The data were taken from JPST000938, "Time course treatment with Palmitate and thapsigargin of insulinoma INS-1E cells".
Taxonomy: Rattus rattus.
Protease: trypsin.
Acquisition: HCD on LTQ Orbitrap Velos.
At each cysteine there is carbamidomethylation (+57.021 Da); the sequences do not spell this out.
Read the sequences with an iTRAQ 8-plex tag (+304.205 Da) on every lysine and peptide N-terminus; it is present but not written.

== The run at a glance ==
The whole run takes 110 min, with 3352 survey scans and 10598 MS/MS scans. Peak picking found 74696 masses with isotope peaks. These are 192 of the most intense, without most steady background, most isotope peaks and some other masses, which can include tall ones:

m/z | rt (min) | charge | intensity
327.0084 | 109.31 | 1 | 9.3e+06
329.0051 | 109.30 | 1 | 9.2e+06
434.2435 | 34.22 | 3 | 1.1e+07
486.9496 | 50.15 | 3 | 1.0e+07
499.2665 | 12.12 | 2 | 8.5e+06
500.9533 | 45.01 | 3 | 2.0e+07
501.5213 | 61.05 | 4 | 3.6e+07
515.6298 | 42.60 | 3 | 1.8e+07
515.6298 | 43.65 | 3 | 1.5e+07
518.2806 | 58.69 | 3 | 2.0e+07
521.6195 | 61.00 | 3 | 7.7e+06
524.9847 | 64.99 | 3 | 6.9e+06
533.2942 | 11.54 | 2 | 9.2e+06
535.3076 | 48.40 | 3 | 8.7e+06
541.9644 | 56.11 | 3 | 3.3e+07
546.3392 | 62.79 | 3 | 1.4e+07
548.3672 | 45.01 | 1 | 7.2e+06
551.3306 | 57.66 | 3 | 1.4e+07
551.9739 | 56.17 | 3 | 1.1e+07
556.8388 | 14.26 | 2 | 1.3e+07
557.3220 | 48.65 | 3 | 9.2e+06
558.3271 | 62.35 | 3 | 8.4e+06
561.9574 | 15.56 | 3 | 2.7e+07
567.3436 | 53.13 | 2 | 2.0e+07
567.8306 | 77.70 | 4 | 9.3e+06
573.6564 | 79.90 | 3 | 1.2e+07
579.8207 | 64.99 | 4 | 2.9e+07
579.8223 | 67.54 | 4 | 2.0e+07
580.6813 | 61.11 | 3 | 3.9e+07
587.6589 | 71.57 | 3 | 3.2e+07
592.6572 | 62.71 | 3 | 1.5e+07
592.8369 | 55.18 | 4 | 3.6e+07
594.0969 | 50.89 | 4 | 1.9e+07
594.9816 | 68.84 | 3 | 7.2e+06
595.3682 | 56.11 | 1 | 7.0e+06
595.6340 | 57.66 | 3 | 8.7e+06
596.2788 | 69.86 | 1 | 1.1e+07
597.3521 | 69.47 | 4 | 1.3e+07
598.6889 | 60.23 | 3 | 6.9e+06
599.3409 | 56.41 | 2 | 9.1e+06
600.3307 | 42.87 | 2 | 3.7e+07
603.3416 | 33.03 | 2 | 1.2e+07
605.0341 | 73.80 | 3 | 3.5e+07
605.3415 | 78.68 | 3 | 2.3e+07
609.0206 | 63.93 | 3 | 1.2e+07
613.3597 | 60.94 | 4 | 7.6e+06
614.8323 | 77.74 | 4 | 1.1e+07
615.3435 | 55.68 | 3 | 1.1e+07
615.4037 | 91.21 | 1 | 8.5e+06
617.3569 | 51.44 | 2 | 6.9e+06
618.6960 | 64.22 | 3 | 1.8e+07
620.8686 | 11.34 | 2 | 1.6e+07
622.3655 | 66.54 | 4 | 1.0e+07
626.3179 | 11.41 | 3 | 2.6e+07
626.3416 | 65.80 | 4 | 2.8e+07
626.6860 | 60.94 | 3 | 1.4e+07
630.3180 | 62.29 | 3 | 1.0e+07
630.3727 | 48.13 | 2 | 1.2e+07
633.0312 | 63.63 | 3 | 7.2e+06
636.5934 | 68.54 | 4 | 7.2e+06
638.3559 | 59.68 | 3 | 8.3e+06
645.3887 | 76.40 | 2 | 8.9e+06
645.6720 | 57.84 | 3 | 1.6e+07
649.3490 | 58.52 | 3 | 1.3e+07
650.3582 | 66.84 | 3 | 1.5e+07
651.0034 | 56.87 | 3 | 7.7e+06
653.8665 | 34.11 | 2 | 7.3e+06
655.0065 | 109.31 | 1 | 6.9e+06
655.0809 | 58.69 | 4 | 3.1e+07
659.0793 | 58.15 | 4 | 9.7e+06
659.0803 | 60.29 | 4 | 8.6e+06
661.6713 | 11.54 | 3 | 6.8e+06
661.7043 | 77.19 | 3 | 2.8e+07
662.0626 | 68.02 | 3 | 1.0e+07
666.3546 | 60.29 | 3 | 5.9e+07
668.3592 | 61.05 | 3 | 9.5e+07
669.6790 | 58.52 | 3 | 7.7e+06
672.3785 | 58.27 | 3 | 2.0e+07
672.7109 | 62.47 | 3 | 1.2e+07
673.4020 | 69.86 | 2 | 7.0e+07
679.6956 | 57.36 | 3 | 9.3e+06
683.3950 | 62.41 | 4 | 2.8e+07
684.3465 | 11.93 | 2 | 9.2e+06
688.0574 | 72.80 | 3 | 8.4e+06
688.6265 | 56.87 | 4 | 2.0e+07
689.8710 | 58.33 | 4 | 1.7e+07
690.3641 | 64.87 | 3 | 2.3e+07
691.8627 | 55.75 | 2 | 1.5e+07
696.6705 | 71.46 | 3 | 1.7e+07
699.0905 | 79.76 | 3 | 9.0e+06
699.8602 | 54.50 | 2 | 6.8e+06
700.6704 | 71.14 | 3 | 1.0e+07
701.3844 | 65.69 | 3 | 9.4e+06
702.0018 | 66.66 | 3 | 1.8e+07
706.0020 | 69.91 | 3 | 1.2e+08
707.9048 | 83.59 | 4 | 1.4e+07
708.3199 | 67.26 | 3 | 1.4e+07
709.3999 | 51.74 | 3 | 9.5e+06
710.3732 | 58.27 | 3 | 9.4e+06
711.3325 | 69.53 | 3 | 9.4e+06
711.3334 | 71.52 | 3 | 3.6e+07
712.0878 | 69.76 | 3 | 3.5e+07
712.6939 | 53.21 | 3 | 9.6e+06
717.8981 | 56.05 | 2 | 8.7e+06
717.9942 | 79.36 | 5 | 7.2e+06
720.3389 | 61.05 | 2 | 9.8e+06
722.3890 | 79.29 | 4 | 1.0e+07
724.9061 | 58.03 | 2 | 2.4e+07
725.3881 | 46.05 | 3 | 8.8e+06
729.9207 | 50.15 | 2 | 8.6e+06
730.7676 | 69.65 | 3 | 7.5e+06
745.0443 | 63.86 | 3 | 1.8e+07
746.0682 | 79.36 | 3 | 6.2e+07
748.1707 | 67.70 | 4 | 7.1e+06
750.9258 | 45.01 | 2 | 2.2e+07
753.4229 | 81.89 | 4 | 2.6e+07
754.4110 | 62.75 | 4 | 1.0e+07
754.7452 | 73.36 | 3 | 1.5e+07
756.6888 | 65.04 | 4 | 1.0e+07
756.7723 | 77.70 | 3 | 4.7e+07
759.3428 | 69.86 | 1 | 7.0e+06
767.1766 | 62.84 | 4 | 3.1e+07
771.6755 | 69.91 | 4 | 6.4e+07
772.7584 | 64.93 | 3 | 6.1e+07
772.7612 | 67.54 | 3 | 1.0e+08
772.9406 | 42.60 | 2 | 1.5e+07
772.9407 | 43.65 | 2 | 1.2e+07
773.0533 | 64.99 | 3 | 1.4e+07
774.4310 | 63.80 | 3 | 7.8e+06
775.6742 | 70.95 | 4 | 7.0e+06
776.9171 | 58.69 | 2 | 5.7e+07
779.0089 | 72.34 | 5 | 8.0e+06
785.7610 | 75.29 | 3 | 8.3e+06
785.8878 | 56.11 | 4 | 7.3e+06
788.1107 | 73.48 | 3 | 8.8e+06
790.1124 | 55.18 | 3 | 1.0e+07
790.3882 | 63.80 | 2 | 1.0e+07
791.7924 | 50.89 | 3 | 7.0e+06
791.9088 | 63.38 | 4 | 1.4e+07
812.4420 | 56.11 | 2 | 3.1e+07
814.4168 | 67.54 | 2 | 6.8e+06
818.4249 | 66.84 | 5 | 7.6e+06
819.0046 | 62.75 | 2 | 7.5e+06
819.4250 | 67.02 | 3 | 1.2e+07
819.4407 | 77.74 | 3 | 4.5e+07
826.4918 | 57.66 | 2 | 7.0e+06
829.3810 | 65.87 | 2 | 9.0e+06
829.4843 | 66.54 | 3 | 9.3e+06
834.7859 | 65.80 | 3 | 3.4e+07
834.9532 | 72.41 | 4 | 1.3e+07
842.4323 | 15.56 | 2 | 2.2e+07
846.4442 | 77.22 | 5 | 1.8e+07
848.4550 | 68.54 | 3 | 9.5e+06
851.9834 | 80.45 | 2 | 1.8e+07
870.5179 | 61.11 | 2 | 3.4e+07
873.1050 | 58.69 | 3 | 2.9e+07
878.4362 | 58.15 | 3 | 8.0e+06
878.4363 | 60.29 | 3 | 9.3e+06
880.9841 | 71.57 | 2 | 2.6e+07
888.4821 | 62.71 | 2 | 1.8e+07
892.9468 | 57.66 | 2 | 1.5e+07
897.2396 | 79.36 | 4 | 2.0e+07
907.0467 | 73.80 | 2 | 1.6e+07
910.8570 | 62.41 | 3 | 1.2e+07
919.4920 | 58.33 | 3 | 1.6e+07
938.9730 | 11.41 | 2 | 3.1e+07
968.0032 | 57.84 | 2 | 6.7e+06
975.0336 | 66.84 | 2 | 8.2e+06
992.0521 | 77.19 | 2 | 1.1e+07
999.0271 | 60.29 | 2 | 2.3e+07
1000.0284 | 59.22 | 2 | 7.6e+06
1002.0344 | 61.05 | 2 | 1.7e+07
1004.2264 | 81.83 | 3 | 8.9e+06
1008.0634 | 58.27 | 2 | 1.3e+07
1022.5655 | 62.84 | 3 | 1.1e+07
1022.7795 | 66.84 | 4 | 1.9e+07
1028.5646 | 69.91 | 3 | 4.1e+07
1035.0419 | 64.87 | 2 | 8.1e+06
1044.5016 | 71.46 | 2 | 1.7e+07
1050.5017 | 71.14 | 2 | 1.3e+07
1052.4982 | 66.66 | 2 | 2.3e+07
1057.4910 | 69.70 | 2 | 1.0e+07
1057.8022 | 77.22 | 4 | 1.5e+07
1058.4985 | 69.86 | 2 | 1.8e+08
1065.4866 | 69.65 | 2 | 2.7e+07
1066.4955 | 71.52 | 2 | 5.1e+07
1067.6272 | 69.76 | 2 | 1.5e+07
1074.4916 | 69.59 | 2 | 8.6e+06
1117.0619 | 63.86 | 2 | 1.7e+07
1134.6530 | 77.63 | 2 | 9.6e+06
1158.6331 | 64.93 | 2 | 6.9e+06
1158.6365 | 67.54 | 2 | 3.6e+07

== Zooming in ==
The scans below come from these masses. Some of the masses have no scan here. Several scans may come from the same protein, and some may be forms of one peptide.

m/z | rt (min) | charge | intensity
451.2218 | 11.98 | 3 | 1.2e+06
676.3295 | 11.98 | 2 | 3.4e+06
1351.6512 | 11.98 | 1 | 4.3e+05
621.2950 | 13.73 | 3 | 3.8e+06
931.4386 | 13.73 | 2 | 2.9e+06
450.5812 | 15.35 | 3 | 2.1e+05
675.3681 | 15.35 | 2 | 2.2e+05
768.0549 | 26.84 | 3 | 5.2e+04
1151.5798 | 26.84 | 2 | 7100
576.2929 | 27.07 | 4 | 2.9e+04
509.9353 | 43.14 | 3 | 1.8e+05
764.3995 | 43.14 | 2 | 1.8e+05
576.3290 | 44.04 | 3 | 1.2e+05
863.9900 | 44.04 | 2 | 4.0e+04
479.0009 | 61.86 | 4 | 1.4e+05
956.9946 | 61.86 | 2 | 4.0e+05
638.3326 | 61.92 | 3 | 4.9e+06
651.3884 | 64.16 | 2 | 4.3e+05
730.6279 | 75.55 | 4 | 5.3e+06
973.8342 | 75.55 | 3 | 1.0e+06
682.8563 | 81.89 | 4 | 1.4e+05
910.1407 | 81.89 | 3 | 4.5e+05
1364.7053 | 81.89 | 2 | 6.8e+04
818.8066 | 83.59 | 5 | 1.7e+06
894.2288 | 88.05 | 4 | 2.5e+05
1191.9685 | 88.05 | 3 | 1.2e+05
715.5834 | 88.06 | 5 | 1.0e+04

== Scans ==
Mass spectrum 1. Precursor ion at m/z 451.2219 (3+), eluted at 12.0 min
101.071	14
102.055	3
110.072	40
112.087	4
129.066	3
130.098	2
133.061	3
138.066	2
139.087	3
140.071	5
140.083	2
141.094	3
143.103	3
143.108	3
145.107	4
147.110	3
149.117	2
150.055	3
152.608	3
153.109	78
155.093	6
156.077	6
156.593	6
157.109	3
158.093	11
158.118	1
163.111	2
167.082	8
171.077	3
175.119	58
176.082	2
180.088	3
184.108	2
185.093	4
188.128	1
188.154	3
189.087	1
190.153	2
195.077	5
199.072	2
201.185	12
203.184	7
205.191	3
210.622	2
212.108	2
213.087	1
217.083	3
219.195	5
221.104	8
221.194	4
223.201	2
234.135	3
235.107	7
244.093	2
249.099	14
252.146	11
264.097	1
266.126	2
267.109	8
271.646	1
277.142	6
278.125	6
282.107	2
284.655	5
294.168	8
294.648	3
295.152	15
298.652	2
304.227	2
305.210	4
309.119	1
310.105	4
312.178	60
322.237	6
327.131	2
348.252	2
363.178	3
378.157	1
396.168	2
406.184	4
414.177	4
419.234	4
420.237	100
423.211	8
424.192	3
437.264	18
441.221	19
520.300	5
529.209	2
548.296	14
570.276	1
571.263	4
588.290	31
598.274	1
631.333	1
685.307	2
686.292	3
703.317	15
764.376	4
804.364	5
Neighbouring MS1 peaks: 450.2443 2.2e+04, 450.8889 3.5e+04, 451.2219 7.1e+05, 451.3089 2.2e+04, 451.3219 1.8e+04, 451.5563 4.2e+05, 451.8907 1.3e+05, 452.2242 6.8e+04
Fragment annotation: 175.119: y1 | 312.178: y2 | 156.593: y2²⁺ | 441.221: y3 | 588.290: y4 | 294.648: y4²⁺ | 703.317: y5 | 235.107: y5³⁺ | 804.364: y6 | 420.237: b1 | 548.296: b2 | 764.376: b4 | 157.109: y1-H2O | 158.093: y1-NH3 | 294.168: y2-H2O | 295.152: y2-NH3 | 423.211: y3-H2O | 424.192: y3-NH3 | 212.108: y3-H2O²⁺ | 570.276: y4-H2O | 571.263: y4-NH3 | 685.307: y5-H2O | 686.292: y5-NH3 | 631.333: b3-H2O | 520.300: a2 | 189.087: internal-TD-CO | 199.072: internal-TD-H2O | 217.083: internal-TD | 249.099: internal-EH-H2O | 267.109: internal-EH | 396.168: internal-FEH-H2O | 414.177: internal-FEH | 529.209: internal-DFEH | 101.071: imm Q | 102.055: imm E | 110.072: imm H | 112.087: imm R-NH3 | 305.210: whole tag
Top hit: DQTDFEHR
Est. probability: 0.99
Protein: ATP-dependent 6-phosphofructokinase (Pfkm, A0A0G2KBC7, Rattus norvegicus)

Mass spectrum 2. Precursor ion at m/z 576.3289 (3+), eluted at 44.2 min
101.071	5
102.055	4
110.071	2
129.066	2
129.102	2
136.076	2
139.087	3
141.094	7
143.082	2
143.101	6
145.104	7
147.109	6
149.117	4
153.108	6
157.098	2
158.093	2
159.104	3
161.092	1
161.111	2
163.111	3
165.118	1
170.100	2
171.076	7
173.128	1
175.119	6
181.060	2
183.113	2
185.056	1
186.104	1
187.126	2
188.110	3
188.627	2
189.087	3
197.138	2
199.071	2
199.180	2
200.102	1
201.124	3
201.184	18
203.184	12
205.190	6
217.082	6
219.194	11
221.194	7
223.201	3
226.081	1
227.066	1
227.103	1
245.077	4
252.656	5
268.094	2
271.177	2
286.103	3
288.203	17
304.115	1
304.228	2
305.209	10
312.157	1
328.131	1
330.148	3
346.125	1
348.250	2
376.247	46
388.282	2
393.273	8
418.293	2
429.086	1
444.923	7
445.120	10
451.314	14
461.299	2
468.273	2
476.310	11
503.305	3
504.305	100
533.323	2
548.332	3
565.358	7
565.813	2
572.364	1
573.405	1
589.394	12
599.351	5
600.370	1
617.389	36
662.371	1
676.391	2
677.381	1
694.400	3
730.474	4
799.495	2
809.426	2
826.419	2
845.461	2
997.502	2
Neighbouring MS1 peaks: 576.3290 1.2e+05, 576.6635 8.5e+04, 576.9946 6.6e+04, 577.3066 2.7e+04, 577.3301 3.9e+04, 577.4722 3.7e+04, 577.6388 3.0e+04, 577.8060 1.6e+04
Fragment annotation: 451.314: y1 | 565.358: y2 | 694.400: y3 | 809.426: y4 | 997.502: y6 | 376.247: b1 | 504.305: b2 | 617.389: b3 | 730.474: b4 | 548.332: y2-NH3 | 676.391: y3-H2O | 677.381: y3-NH3 | 799.495: b5-H2O | 348.250: a1 | 476.310: a2 | 589.394: a3 | 161.092: internal-ST-CO | 171.076: internal-ST-H2O | 173.128: internal-IS-CO | 183.113: internal-IS-H2O | 189.087: internal-ST | 199.071: internal-TD-H2O | 201.124: internal-IS | 217.082: internal-TD | 227.066: internal-DE-H2O | 245.077: internal-DE | 286.103: internal-STD-H2O | 304.115: internal-STD | 346.125: internal-TDE | 101.071: imm Q | 102.055: imm E | 305.209: whole tag
Top hit: AQIISTDENK
Est. probability: 0.99
Protein: Tudor domain-containing protein 7 (Tdrd7, Q9R1R4, Rattus norvegicus)

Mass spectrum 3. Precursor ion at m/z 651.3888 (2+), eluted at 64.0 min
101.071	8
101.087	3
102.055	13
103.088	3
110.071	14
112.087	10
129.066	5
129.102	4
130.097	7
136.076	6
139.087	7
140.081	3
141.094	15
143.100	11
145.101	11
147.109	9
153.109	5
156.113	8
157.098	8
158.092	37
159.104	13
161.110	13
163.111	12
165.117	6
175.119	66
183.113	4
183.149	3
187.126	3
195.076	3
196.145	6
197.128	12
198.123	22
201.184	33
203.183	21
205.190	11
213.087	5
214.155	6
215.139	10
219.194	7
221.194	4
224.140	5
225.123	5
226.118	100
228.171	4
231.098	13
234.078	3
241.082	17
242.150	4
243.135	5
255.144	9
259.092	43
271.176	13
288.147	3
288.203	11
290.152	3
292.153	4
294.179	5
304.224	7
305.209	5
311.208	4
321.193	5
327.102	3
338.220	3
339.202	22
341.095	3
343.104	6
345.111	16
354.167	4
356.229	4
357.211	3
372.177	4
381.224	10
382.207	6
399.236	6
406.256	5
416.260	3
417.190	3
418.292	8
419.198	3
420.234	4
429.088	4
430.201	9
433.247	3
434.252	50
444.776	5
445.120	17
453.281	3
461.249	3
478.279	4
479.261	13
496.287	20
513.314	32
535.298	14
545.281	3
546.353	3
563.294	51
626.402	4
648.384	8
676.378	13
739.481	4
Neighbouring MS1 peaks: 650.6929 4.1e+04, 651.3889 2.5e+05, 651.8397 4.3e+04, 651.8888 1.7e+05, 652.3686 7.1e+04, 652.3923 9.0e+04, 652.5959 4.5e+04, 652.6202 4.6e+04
Fragment annotation: 175.119: y1 | 288.203: y2 | 416.260: y3 | 513.314: y4 | 626.402: y5 | 739.481: y6 | 434.252: b1 | 563.294: b2 | 676.378: b3 | 158.092: y1-NH3 | 271.176: y2-NH3 | 399.236: y3-NH3 | 496.287: y4-NH3 | 545.281: b2-H2O | 406.256: a1 | 535.298: a2 | 648.384: a3 | 339.202: internal-IPQ | 101.071: imm Q | 102.055: imm E | 112.087: imm R-NH3 | 305.209: whole tag
Top hit: EELIPQLR
Est. probability: 0.99
Protein: Ubiquitin carboxyl-terminal hydrolase 47 (Usp47, A0A8I6A571, Rattus norvegicus)

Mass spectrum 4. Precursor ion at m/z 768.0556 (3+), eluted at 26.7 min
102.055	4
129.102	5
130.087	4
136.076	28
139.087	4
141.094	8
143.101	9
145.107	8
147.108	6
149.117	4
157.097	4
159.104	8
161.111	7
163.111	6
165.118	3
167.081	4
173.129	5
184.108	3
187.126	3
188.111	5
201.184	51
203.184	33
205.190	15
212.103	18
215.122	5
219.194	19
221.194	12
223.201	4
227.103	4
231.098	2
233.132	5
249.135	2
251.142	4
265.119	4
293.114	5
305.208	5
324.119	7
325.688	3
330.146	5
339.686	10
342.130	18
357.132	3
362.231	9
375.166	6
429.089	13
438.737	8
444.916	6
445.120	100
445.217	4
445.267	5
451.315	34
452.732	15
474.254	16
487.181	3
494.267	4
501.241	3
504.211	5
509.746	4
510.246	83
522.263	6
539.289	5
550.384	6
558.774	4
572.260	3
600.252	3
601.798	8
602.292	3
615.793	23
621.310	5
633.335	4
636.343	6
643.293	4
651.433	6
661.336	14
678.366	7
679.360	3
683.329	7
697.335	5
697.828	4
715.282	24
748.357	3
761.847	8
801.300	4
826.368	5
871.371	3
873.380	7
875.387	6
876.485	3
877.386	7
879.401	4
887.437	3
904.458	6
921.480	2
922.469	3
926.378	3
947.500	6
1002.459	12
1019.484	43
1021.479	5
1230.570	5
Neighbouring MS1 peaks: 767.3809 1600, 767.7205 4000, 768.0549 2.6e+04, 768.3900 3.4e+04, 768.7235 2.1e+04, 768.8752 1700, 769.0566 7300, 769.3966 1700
Fragment annotation: 451.315: y1 | 550.384: y2 | 651.433: y3 | 362.231: b1 | 522.263: b2 | 678.366: b3 | 339.686: b3²⁺ | 904.458: b5 | 452.732: b5²⁺ | 1019.484: b6 | 510.246: b6²⁺ | 558.774: b7²⁺ | 1230.570: b8 | 615.793: b8²⁺ | 761.847: b10²⁺ | 826.368: b11²⁺ | 633.335: y8-H2O²⁺ | 661.336: b3-NH3 | 887.437: b5-NH3 | 1002.459: b6-NH3 | 501.241: b6-H2O²⁺ | 494.267: a2 | 324.119: internal-PED-H2O | 342.130: internal-PED | 375.166: internal-PNY | 504.211: internal-PNYE | 102.055: imm E | 136.076: imm Y | 305.208: whole tag | 679.360: b3+i
Top hit: GCRPEDPNYEETVK
Est. probability: 0.99
Protein: TNF receptor-associated factor 6 (Traf6, B5DF45, Rattus norvegicus)

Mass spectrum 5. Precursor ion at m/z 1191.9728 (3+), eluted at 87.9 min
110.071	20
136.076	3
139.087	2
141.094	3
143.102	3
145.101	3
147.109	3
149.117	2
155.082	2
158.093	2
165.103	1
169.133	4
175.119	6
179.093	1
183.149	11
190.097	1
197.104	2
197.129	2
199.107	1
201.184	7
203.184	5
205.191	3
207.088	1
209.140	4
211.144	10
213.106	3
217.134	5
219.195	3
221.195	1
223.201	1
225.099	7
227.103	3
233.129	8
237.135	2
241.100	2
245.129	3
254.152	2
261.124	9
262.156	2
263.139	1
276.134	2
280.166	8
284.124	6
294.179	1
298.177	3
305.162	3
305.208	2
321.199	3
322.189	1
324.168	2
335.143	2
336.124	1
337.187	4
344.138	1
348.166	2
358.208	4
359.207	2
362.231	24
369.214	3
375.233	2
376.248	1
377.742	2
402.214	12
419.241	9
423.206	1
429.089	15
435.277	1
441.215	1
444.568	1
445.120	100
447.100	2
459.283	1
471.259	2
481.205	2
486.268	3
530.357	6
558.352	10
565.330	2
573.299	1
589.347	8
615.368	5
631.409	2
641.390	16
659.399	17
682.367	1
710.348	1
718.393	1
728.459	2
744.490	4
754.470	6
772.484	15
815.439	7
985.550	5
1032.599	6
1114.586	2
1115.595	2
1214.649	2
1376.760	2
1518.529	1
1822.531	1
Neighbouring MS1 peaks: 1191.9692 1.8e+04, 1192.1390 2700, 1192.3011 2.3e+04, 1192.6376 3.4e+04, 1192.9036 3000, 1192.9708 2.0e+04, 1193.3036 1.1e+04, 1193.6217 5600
Fragment annotation: 175.119: y1 | 322.189: y2 | 419.241: y3 | 589.347: y5 | 718.393: y6 | 815.439: y7 | 985.550: y9 | 1114.586: y10 | 362.231: b1 | 459.283: b2 | 558.352: b3 | 659.399: b4 | 772.484: b5 | 1032.599: b7 | 158.093: y1-NH3 | 305.162: y2-NH3 | 402.214: y3-NH3 | 641.390: b4-H2O | 754.470: b5-H2O | 530.357: a3 | 631.409: a4 | 744.490: a5 | 280.166: internal-PVT-H2O | 284.124: internal-PEG | 298.177: internal-PVT | 324.168: internal-SHV | 344.138: internal-VED | 358.208: internal-PLF | 471.259: internal-IPYP | 481.205: internal-HVED | 486.268: internal-PLFQ | 573.299: internal-PLFQS | 110.071: imm H | 136.076: imm Y | 305.208: whole tag | 359.207: internal-PLF+i | 1115.595: y10+i
Top hit: GPVTIPYPLFQSHVEDLYVEGLPEGIPFR
Est. probability: 0.99
Protein: General transcription factor II-I (Gtf2i, Q5U2Y1, Rattus norvegicus)

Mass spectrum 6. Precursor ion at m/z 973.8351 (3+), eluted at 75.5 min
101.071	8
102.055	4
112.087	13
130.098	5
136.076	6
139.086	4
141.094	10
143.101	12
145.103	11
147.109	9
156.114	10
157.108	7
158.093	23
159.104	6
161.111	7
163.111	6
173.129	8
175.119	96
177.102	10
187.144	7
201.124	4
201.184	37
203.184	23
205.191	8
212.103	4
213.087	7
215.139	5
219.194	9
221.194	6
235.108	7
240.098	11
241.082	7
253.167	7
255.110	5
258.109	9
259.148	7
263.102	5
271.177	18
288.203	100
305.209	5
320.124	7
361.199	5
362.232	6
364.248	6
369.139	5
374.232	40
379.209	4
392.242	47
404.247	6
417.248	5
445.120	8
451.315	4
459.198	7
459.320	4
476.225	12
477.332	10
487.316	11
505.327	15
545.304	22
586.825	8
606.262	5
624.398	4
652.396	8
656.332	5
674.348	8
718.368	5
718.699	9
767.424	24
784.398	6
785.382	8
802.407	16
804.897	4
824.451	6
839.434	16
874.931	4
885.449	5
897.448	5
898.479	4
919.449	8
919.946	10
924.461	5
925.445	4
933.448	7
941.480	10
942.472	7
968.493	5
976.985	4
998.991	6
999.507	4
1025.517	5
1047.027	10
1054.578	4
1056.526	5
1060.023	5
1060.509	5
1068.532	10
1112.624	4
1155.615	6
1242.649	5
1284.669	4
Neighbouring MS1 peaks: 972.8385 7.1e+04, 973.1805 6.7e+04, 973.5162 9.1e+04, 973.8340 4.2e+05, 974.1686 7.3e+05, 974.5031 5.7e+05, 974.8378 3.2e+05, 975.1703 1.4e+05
Fragment annotation: 175.119: y1 | 288.203: y2 | 417.248: y3 | 545.304: y4 | 674.348: y5 | 802.407: y6 | 586.825: y9²⁺ | 839.434: y13²⁺ | 392.242: b1 | 505.327: b2 | 652.396: b3 | 767.424: b4 | 824.451: b5 | 1242.649: b8 | 157.108: y1-H2O | 158.093: y1-NH3 | 271.177: y2-NH3 | 656.332: y5-H2O | 784.398: y6-H2O | 785.382: y6-NH3 | 941.480: y7-NH3 | 1054.578: y8-NH3 | 1155.615: y9-NH3 | 1284.669: y10-NH3 | 1068.532: y17-NH3²⁺ | 487.316: b2-H2O | 364.248: a1 | 477.332: a2 | 624.398: a3 | 187.144: internal-TI-CO | 215.139: internal-TI | 235.108: internal-FD-CO | 240.098: internal-QE-H2O | 258.109: internal-QE | 263.102: internal-FD | 320.124: internal-FDG | 361.199: internal-GFR | 476.225: internal-DGFR | 101.071: imm Q | 102.055: imm E | 112.087: imm R-NH3 | 305.209: whole tag | 942.472: y7-NH3+i
Top hit: SIFDGFRDFQTETIRQEQELR
Est. probability: 0.99
Protein: UBX domain-containing protein 7 (Ubxn7, A6IRS3, Rattus norvegicus)

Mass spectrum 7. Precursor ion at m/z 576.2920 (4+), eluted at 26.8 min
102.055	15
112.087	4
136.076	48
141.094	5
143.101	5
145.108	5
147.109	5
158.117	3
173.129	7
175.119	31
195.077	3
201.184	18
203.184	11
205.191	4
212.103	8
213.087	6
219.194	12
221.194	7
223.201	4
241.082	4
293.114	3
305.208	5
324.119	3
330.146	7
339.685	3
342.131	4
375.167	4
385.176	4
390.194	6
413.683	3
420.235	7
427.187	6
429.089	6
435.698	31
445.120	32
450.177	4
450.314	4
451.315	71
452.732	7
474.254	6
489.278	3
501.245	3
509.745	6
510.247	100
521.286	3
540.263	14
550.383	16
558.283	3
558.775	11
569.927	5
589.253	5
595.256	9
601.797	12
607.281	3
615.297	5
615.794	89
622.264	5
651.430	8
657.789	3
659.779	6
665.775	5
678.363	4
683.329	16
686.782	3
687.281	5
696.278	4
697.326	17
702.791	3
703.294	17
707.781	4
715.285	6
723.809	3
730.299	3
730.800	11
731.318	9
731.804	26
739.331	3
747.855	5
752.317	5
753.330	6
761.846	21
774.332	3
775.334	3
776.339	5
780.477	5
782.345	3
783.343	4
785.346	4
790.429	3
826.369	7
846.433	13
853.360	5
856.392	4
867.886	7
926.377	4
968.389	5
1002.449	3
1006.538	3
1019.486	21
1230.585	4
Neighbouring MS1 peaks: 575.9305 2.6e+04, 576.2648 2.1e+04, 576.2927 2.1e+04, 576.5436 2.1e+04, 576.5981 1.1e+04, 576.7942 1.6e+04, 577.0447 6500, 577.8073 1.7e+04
Same neutral mass as scan 4, at another charge and at about the same time. Shared peaks include scan 4's b7²⁺, b8, b8²⁺, b10²⁺, b11²⁺, y1, y2 and y3.
Fragment annotation: 451.315: y1 | 550.383: y2 | 651.430: y3 | 780.477: y4 | 678.363: b3 | 339.685: b3²⁺ | 452.732: b5²⁺ | 1019.486: b6 | 510.247: b6²⁺ | 558.775: b7²⁺ | 1230.585: b8 | 615.794: b8²⁺ | 697.326: b9²⁺ | 761.846: b10²⁺ | 826.369: b11²⁺ | 1002.449: b6-NH3 | 501.245: b6-H2O²⁺ | 607.281: b8-NH3²⁺ | 753.330: b10-NH3²⁺ | 867.886: b12-H2O²⁺ | 212.103: internal-PN | 213.087: internal-DP | 293.114: internal-YE | 324.119: internal-PED-H2O | 342.131: internal-PED | 375.167: internal-PNY | 102.055: imm E | 112.087: imm R-NH3 | 136.076: imm Y | 305.208: whole tag
Top hit: GCRPEDPNYEETVK
Est. probability: 0.99
Protein: TNF receptor-associated factor 6 (Traf6, B5DF45, Rattus norvegicus)

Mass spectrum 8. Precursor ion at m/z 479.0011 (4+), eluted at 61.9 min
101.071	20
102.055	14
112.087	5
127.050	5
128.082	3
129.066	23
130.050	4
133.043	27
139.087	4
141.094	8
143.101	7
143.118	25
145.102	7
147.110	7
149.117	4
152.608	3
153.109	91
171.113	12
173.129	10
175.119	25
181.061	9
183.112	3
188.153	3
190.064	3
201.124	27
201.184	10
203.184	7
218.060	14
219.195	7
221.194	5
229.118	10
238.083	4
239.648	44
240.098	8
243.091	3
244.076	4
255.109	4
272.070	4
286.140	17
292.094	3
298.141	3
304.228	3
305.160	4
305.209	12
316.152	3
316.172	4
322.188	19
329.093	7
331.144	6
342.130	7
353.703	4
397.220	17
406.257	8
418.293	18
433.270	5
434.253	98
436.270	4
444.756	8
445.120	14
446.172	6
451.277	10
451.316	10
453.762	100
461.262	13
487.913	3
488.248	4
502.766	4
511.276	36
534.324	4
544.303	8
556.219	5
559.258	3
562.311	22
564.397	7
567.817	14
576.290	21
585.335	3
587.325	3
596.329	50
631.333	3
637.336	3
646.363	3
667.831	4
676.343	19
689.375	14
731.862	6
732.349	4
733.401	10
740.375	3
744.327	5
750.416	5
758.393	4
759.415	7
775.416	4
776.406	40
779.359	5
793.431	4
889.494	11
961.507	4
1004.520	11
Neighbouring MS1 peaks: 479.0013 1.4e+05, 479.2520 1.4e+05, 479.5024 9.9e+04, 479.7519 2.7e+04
Fragment annotation: 175.119: y1 | 322.188: y2 | 239.648: y3²⁺ | 353.703: y5²⁺ | 793.431: y6 | 397.220: y6²⁺ | 453.762: y7²⁺ | 511.276: y8²⁺ | 567.817: y9²⁺ | 596.329: y10²⁺ | 676.343: y11²⁺ | 740.375: y12²⁺ | 434.253: b1 | 562.311: b2 | 779.359: b4 | 305.160: y2-NH3 | 461.262: y3-NH3 | 576.290: y4-NH3 | 689.375: y5-NH3 | 775.416: y6-H2O | 776.406: y6-NH3 | 889.494: y7-NH3 | 444.756: y7-H2O²⁺ | 1004.520: y8-NH3 | 502.766: y8-NH3²⁺ | 587.325: y10-H2O²⁺ | 667.831: y11-NH3²⁺ | 731.862: y12-NH3²⁺ | 544.303: b2-H2O | 406.257: a1 | 534.324: a2 | 143.118: internal-GL-CO | 171.113: internal-GL | 173.129: internal-LS-CO | 183.112: internal-LS-H2O | 190.064: internal-CG-CO | 201.124: internal-LS | 218.060: internal-CG | 229.118: internal-LD | 286.140: internal-GLD | 298.141: internal-DLS-H2O | 316.152: internal-DLS | 331.144: internal-CGL | 446.172: internal-CGLD | 101.071: imm Q | 102.055: imm E | 112.087: imm R-NH3 | 133.043: imm C(cam) | 305.209: whole tag
Top hit: EQCGLDLSIDRFR
Est. probability: 0.99
Protein: Ubiquitin carboxyl-terminal hydrolase 47 (Usp47, A0A8I6A571, Rattus norvegicus)

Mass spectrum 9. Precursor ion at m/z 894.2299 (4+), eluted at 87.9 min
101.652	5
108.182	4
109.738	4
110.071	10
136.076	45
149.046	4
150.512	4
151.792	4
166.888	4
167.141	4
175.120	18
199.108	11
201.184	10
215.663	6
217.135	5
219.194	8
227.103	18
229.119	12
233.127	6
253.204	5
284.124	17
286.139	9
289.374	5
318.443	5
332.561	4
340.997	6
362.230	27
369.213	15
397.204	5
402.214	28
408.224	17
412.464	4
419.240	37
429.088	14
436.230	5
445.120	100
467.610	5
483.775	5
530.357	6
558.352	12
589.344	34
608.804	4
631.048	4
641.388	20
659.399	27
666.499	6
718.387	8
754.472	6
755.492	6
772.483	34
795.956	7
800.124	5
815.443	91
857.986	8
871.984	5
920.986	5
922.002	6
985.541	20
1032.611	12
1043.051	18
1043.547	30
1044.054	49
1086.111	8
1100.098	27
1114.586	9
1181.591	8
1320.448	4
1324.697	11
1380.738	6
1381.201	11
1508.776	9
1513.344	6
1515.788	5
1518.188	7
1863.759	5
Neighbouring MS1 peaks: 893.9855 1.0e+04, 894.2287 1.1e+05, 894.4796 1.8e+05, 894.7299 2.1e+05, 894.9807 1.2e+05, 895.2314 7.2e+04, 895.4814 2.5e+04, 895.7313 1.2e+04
Same neutral mass as scan 5, in a different charge state and at about the same time. The peaks in common include scan 5's b7, y1, y3, y5, y6, y7, y9 and y10.
Fragment annotation: 175.120: y1 | 419.240: y3 | 589.344: y5 | 718.387: y6 | 815.443: y7 | 408.224: y7²⁺ | 985.541: y9 | 1114.586: y10 | 1508.776: y26²⁺ | 362.230: b1 | 558.352: b3 | 659.399: b4 | 772.483: b5 | 1032.611: b7 | 1043.051: b16²⁺ | 402.214: y3-NH3 | 641.388: b4-H2O | 754.472: b5-H2O | 530.357: a3 | 199.108: internal-PE-CO | 227.103: internal-PE | 229.119: internal-VE | 284.124: internal-PEG | 286.139: internal-VEG | 397.204: internal-EGLP | 110.071: imm H | 136.076: imm Y | 1043.547: b16²⁺+i | 1044.054: b16²⁺+2i
Top hit: GPVTIPYPLFQSHVEDLYVEGLPEGIPFR
Est. probability: 0.99
Protein: General transcription factor II-I (Gtf2i, Q5U2Y1, Rattus norvegicus)

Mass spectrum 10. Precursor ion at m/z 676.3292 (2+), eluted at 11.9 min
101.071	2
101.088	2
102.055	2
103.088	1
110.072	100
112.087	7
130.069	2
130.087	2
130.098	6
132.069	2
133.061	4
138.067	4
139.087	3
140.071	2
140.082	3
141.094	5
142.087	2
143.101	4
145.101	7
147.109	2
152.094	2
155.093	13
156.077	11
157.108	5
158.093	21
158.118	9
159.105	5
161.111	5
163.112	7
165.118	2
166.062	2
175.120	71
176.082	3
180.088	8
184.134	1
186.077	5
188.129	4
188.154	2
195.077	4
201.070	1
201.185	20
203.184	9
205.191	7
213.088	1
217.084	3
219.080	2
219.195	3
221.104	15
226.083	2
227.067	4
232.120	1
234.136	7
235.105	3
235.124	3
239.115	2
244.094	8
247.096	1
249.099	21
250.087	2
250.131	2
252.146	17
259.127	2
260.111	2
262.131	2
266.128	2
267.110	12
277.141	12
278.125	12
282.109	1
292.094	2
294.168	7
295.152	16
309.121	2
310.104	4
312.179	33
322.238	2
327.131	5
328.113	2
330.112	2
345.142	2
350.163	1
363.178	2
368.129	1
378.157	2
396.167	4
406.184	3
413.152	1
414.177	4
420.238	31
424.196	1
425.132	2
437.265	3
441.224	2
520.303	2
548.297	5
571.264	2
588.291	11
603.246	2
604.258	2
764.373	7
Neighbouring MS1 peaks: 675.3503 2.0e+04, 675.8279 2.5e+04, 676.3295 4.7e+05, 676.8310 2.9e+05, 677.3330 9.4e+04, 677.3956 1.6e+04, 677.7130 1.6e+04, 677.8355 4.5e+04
Same neutral mass as scan 1, at another charge and at about the same time. Shared peaks include scan 1's b1, b2, b4, y1, y2, y3 and y4.
Fragment annotation: 175.120: y1 | 312.179: y2 | 441.224: y3 | 588.291: y4 | 420.238: b1 | 548.297: b2 | 764.373: b4 | 157.108: y1-H2O | 158.093: y1-NH3 | 294.168: y2-H2O | 295.152: y2-NH3 | 424.196: y3-NH3 | 571.264: y4-NH3 | 520.303: a2 | 217.084: internal-TD | 239.115: internal-EH-CO | 249.099: internal-EH-H2O | 267.110: internal-EH | 327.131: internal-QTD-H2O | 345.142: internal-QTD | 396.167: internal-FEH-H2O | 414.177: internal-FEH | 101.071: imm Q | 102.055: imm E | 110.072: imm H | 112.087: imm R-NH3
Top hit: DQTDFEHR
Est. probability: 0.99
Protein: ATP-dependent 6-phosphofructokinase (Pfkm, A0A0G2KBC7, Rattus norvegicus)

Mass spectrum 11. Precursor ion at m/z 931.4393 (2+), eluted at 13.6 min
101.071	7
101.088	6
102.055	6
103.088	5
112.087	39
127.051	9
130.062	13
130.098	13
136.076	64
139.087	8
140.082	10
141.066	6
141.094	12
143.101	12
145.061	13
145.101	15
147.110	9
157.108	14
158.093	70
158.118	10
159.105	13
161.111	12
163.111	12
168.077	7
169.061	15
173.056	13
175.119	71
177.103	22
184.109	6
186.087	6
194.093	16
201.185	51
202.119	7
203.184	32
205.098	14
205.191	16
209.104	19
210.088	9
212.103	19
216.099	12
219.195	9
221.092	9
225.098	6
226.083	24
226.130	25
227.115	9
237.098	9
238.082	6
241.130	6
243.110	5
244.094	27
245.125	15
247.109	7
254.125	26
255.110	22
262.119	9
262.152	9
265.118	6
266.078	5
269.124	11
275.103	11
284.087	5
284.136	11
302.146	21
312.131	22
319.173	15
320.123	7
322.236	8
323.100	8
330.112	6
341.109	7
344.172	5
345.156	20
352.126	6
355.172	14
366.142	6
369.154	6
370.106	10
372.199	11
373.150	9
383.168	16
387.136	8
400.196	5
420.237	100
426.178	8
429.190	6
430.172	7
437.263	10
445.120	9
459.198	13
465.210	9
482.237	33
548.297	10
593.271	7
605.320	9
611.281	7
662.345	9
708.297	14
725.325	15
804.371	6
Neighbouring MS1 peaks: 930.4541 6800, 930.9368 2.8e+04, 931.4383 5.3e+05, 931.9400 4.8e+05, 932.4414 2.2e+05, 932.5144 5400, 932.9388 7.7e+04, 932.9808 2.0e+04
Fragment annotation: 175.119: y1 | 262.152: y2 | 319.173: y3 | 482.237: y4 | 611.281: y5 | 725.325: y6 | 420.237: b1 | 548.297: b2 | 605.320: b3 | 662.345: b4 | 157.108: y1-H2O | 158.093: y1-NH3 | 245.125: y2-NH3 | 302.146: y3-NH3 | 465.210: y4-NH3 | 593.271: y5-H2O | 708.297: y6-NH3 | 243.110: internal-QGG | 262.119: internal-GGF | 320.123: internal-FGD | 400.196: internal-RNE | 101.071: imm Q | 102.055: imm E | 112.087: imm R-NH3 | 136.076: imm Y
Top hit: DQGGFGDRNEYGSR
Est. probability: 0.99
Protein: Far upstream element-binding protein 2 (Khsrp, Q99PF5, Rattus norvegicus)

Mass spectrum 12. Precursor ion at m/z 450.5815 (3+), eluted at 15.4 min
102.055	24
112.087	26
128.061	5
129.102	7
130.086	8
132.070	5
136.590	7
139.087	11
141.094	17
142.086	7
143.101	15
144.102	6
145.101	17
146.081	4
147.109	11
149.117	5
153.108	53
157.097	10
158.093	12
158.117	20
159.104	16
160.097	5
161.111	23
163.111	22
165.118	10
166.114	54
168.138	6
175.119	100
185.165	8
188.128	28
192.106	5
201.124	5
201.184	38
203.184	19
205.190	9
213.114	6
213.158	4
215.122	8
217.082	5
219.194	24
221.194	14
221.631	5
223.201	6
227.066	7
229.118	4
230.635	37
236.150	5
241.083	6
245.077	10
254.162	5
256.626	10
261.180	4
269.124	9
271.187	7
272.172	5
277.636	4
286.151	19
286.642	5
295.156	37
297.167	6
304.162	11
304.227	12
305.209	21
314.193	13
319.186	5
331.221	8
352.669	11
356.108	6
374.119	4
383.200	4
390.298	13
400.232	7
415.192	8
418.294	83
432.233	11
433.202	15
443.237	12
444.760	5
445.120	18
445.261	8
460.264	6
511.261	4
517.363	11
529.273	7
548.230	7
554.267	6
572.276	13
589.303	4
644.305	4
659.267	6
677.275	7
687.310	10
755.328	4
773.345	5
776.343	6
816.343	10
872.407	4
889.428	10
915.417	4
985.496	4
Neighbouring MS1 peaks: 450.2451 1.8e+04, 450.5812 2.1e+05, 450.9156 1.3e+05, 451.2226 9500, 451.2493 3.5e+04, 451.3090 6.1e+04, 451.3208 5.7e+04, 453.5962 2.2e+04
Fragment annotation: 175.119: y1 | 331.221: y2 | 166.114: y2²⁺ | 460.264: y3 | 230.635: y3²⁺ | 589.303: y4 | 295.156: y4²⁺ | 352.669: y5²⁺ | 418.294: b1 | 517.363: b2 | 158.093: y1-NH3 | 314.193: y2-NH3 | 443.237: y3-NH3 | 221.631: y3-H2O²⁺ | 572.276: y4-NH3 | 286.151: y4-H2O²⁺ | 286.642: y4-NH3²⁺ | 687.310: y5-NH3 | 816.343: y6-NH3 | 915.417: y7-NH3 | 390.298: a1 | 356.108: internal-EDE-H2O | 374.119: internal-EDE | 415.192: internal-EER | 102.055: imm E | 112.087: imm R-NH3 | 305.209: whole tag
Top hit: LVEDEERR
Est. probability: 0.99
Protein: Cytoplasmic dynein 1 heavy chain 1 (Dync1h1, P38650, Rattus norvegicus)

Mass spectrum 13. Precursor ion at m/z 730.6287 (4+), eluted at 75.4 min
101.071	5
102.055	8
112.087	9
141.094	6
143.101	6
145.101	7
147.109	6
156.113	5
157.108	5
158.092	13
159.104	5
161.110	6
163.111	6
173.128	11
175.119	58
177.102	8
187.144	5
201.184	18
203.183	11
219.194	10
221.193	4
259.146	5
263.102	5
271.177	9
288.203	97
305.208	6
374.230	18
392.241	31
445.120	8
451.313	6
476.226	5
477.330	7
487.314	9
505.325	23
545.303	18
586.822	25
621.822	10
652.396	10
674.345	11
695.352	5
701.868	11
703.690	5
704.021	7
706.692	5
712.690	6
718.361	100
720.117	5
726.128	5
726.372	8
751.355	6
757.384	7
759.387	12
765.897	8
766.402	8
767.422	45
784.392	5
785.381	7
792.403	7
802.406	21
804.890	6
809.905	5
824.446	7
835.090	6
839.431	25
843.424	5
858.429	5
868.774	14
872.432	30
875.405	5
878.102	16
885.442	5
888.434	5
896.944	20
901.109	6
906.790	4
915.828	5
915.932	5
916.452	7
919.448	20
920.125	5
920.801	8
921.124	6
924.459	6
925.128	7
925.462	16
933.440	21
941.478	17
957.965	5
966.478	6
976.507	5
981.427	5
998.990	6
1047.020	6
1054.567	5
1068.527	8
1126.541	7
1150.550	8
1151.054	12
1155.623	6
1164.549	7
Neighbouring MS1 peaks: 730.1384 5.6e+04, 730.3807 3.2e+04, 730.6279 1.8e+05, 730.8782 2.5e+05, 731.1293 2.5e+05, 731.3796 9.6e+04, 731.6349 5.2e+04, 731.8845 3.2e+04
The same neutral mass as scan 6, at another charge and at about the same time. Shared peaks include that scan's b5, y1, y2, y4, y5, y6, y9²⁺ and y13²⁺.
Fragment annotation: 175.119: y1 | 288.203: y2 | 545.303: y4 | 674.345: y5 | 802.406: y6 | 586.822: y9²⁺ | 701.868: y11²⁺ | 765.897: y12²⁺ | 839.431: y13²⁺ | 896.944: y14²⁺ | 718.361: y17³⁺ | 843.424: y20³⁺ | 392.241: b1 | 505.325: b2 | 652.396: b3 | 767.422: b4 | 824.446: b5 | 621.822: b8²⁺ | 695.352: b9²⁺ | 759.387: b10²⁺ | 809.905: b11²⁺ | 792.403: b17³⁺ | 835.090: b18³⁺ | 878.102: b19³⁺ | 157.108: y1-H2O | 158.092: y1-NH3 | 271.177: y2-NH3 | 784.392: y6-H2O | 785.381: y6-NH3 | 941.478: y7-NH3 | 1054.567: y8-NH3 | 757.384: y12-NH3²⁺ | 888.434: y14-NH3²⁺ | 966.478: y15-NH3²⁺ | 1068.527: y17-NH3²⁺ | 487.314: b2-H2O | 916.452: b13-NH3²⁺ | 477.330: a2 | 726.128: parent-H2O⁴⁺ | 726.372: parent-NH3⁴⁺ | 263.102: internal-FD | 476.226: internal-DGFR | 101.071: imm Q | 102.055: imm E | 112.087: imm R-NH3 | 305.208: whole tag | 766.402: y12²⁺+i
Top hit: SIFDGFRDFQTETIRQEQELR
Est. probability: 0.99
Protein: UBX domain-containing protein 7 (Ubxn7, A6IRS3, Rattus norvegicus)

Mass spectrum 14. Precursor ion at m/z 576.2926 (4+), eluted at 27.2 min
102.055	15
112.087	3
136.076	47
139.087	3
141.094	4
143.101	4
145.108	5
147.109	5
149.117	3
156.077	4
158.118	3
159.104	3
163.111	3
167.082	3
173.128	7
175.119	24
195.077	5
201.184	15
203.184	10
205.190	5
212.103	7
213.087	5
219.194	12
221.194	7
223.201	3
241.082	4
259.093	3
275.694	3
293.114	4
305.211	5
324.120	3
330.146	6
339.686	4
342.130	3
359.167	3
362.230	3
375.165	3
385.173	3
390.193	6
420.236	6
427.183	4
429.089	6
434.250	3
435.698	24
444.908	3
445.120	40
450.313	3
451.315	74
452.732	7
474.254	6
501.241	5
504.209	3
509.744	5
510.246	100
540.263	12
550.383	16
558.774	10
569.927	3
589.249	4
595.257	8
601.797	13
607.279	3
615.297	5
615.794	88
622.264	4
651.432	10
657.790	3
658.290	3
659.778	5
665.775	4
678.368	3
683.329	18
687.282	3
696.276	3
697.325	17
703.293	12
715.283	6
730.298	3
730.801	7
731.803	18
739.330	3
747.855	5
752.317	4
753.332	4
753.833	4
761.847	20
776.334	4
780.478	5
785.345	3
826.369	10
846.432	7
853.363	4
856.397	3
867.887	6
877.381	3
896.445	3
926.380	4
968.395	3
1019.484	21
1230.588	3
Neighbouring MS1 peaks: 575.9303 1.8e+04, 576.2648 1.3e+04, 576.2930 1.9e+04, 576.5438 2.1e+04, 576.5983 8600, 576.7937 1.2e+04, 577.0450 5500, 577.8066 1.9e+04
Same precursor as scan 7 and at about the same time. Recurring here: that scan's b8²⁺, b9²⁺, b10²⁺, b11²⁺, y1, y2, y3 and y4.
Fragment annotation: 451.315: y1 | 550.383: y2 | 275.694: y2²⁺ | 651.432: y3 | 780.478: y4 | 362.230: b1 | 678.368: b3 | 339.686: b3²⁺ | 452.732: b5²⁺ | 1019.484: b6 | 510.246: b6²⁺ | 558.774: b7²⁺ | 1230.588: b8 | 615.794: b8²⁺ | 697.325: b9²⁺ | 761.847: b10²⁺ | 826.369: b11²⁺ | 501.241: b6-H2O²⁺ | 607.279: b8-NH3²⁺ | 753.332: b10-NH3²⁺ | 867.887: b12-H2O²⁺ | 212.103: internal-PN | 213.087: internal-DP | 241.082: internal-EE-H2O | 259.093: internal-EE | 293.114: internal-YE | 324.120: internal-PED-H2O | 342.130: internal-PED | 375.165: internal-PNY | 504.209: internal-PNYE | 102.055: imm E | 112.087: imm R-NH3 | 136.076: imm Y | 305.211: whole tag | 753.833: b10-NH3²⁺+i
Top hit: GCRPEDPNYEETVK
Est. probability: 0.99
Protein: TNF receptor-associated factor 6 (Traf6, B5DF45, Rattus norvegicus)

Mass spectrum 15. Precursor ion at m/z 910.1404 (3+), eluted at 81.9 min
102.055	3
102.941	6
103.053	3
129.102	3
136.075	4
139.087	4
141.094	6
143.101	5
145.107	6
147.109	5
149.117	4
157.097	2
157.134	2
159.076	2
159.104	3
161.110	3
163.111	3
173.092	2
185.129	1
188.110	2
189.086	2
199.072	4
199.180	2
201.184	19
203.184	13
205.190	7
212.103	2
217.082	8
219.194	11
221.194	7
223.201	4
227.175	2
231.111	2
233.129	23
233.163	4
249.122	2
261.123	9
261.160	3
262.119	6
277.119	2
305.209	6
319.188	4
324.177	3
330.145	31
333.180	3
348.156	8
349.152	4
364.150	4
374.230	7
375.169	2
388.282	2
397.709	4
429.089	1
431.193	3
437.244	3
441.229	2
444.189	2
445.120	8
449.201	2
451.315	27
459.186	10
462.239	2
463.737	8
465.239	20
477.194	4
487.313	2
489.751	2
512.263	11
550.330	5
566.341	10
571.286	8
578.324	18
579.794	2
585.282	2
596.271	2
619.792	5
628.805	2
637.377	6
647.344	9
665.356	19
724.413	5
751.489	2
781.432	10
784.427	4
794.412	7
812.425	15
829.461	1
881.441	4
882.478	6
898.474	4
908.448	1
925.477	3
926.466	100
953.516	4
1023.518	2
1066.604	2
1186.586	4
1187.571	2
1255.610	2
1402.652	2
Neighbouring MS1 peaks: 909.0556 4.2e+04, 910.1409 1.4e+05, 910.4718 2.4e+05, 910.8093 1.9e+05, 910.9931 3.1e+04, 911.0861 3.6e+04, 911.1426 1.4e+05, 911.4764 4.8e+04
Fragment annotation: 451.315: y1 | 566.341: y2 | 637.377: y3 | 724.413: y4 | 781.432: y5 | 882.478: y6 | 953.516: y7 | 1066.604: y8 | 465.239: b1 | 578.324: b2 | 665.356: b3 | 812.425: b4 | 926.466: b5 | 1023.518: b6 | 1186.586: b7 | 1402.652: b9 | 647.344: b3-H2O | 794.412: b4-H2O | 908.448: b5-H2O | 1255.610: b8-H2O | 437.244: a1 | 550.330: a2 | 784.427: a4 | 898.474: a5 | 157.134: internal-LA-CO | 159.076: internal-TG | 173.092: internal-AT | 185.129: internal-LA | 189.086: internal-SE-CO | 199.072: internal-SE-H2O | 199.180: internal-IL-CO | 212.103: internal-NP | 217.082: internal-SE | 227.175: internal-IL | 233.129: internal-PY-CO | 233.163: internal-FI-CO | 249.122: internal-EF-CO | 261.123: internal-PY | 261.160: internal-FI | 262.119: internal-FN | 277.119: internal-EF | 330.145: internal-PYS-H2O | 348.156: internal-PYS | 349.152: internal-SFN | 364.150: internal-SEF | 375.169: internal-NPY | 462.239: internal-LSFN | 477.194: internal-PYSE | 102.055: imm E | 136.075: imm Y | 305.209: whole tag | 1187.571: b7+i
Top hit: CLSFNPYSEFILATGSADK
Est. probability: 0.99
Protein: Histone-binding protein RBBP7 (Rbbp7, Q71UF4, Rattus norvegicus)

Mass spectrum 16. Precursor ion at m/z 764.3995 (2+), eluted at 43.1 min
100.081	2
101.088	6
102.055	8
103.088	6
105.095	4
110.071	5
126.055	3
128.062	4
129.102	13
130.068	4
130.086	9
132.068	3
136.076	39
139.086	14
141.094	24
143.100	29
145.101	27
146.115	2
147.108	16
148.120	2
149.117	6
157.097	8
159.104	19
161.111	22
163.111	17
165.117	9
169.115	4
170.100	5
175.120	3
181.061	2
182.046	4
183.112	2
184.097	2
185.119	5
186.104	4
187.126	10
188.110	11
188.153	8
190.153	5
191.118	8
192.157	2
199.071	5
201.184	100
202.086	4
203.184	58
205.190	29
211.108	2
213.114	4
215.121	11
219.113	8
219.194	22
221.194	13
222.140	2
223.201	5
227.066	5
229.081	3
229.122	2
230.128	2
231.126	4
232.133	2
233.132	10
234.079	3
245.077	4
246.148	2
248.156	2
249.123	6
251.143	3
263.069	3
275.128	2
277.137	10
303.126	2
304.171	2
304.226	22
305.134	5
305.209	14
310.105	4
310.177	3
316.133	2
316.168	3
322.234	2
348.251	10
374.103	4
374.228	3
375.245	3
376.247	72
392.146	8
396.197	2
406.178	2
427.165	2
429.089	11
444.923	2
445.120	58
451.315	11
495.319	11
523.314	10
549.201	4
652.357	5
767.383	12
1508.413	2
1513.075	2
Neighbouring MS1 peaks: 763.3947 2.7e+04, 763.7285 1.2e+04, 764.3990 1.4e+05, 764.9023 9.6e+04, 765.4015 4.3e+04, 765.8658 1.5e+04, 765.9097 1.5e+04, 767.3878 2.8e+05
Fragment annotation: 451.315: y1 | 376.247: b1 | 523.314: b2 | 652.357: b3 | 767.383: b4 | 348.251: a1 | 495.319: a2 | 102.055: imm E | 136.076: imm Y | 305.209: whole tag
Top hit: AFEDM(+15.99)YK
Est. probability: 0.99
Protein: Tudor domain-containing protein 7 (Tdrd7, Q9R1R4, Rattus norvegicus)

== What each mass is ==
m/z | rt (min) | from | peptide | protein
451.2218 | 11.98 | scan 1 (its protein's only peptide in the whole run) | DQTDFEHR | Pfkm (rests on one peptide)
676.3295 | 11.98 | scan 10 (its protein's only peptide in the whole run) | DQTDFEHR | Pfkm (rests on one peptide)
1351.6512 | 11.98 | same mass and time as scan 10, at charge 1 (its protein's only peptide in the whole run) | DQTDFEHR | Pfkm (rests on one peptide)
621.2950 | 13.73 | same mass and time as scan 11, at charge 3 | DQGGFGDRNEYGSR | Khsrp
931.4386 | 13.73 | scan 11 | DQGGFGDRNEYGSR | Khsrp
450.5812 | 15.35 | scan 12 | LVEDEERR | Dync1h1
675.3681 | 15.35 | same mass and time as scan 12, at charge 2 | LVEDEERR | Dync1h1
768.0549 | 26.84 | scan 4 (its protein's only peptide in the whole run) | GCRPEDPNYEETVK | Traf6 (rests on one peptide)
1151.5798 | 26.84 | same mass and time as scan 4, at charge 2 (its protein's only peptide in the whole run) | GCRPEDPNYEETVK | Traf6 (rests on one peptide)
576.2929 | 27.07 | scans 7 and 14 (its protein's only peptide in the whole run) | GCRPEDPNYEETVK | Traf6 (rests on one peptide)
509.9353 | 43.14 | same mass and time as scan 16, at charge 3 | AFEDM(+15.99)YK | Tdrd7
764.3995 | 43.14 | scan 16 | AFEDM(+15.99)YK | Tdrd7
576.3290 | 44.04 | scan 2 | AQIISTDENK | Tdrd7
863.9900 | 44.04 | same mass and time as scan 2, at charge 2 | AQIISTDENK | Tdrd7
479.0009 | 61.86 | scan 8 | EQCGLDLSIDRFR | Usp47
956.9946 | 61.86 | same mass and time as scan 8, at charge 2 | EQCGLDLSIDRFR | Usp47
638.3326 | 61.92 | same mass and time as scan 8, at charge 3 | EQCGLDLSIDRFR | Usp47
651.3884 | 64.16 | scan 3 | EELIPQLR | Usp47
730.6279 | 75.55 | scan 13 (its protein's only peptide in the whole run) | SIFDGFRDFQTETIRQEQELR | Ubxn7 (rests on one peptide)
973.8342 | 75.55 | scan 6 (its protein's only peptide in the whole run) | SIFDGFRDFQTETIRQEQELR | Ubxn7 (rests on one peptide)
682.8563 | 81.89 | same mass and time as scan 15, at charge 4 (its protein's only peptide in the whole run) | CLSFNPYSEFILATGSADK | Rbbp7 (rests on one peptide)
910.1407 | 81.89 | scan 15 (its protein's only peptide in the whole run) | CLSFNPYSEFILATGSADK | Rbbp7 (rests on one peptide)
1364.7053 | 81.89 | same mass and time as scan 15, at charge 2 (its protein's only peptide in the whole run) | CLSFNPYSEFILATGSADK | Rbbp7 (rests on one peptide)
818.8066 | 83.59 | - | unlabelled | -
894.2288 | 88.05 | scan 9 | GPVTIPYPLFQSHVEDLYVEGLPEGIPFR | Gtf2i
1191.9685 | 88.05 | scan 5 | GPVTIPYPLFQSHVEDLYVEGLPEGIPFR | Gtf2i
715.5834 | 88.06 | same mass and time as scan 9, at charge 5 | GPVTIPYPLFQSHVEDLYVEGLPEGIPFR | Gtf2i

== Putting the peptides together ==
- Scans 2 and 16: 2 peptides of Tudor domain-containing protein 7 (Tdrd7, Q9R1R4, Rattus norvegicus). These scans cover residues 379-385 and 547-556 of its 1113 residues.
- Scans 3 and 8: 2 peptides of Ubiquitin carboxyl-terminal hydrolase 47 (Usp47, A0A8I6A571, Rattus norvegicus). These scans cover residues 1177-1197 of its 1395 residues.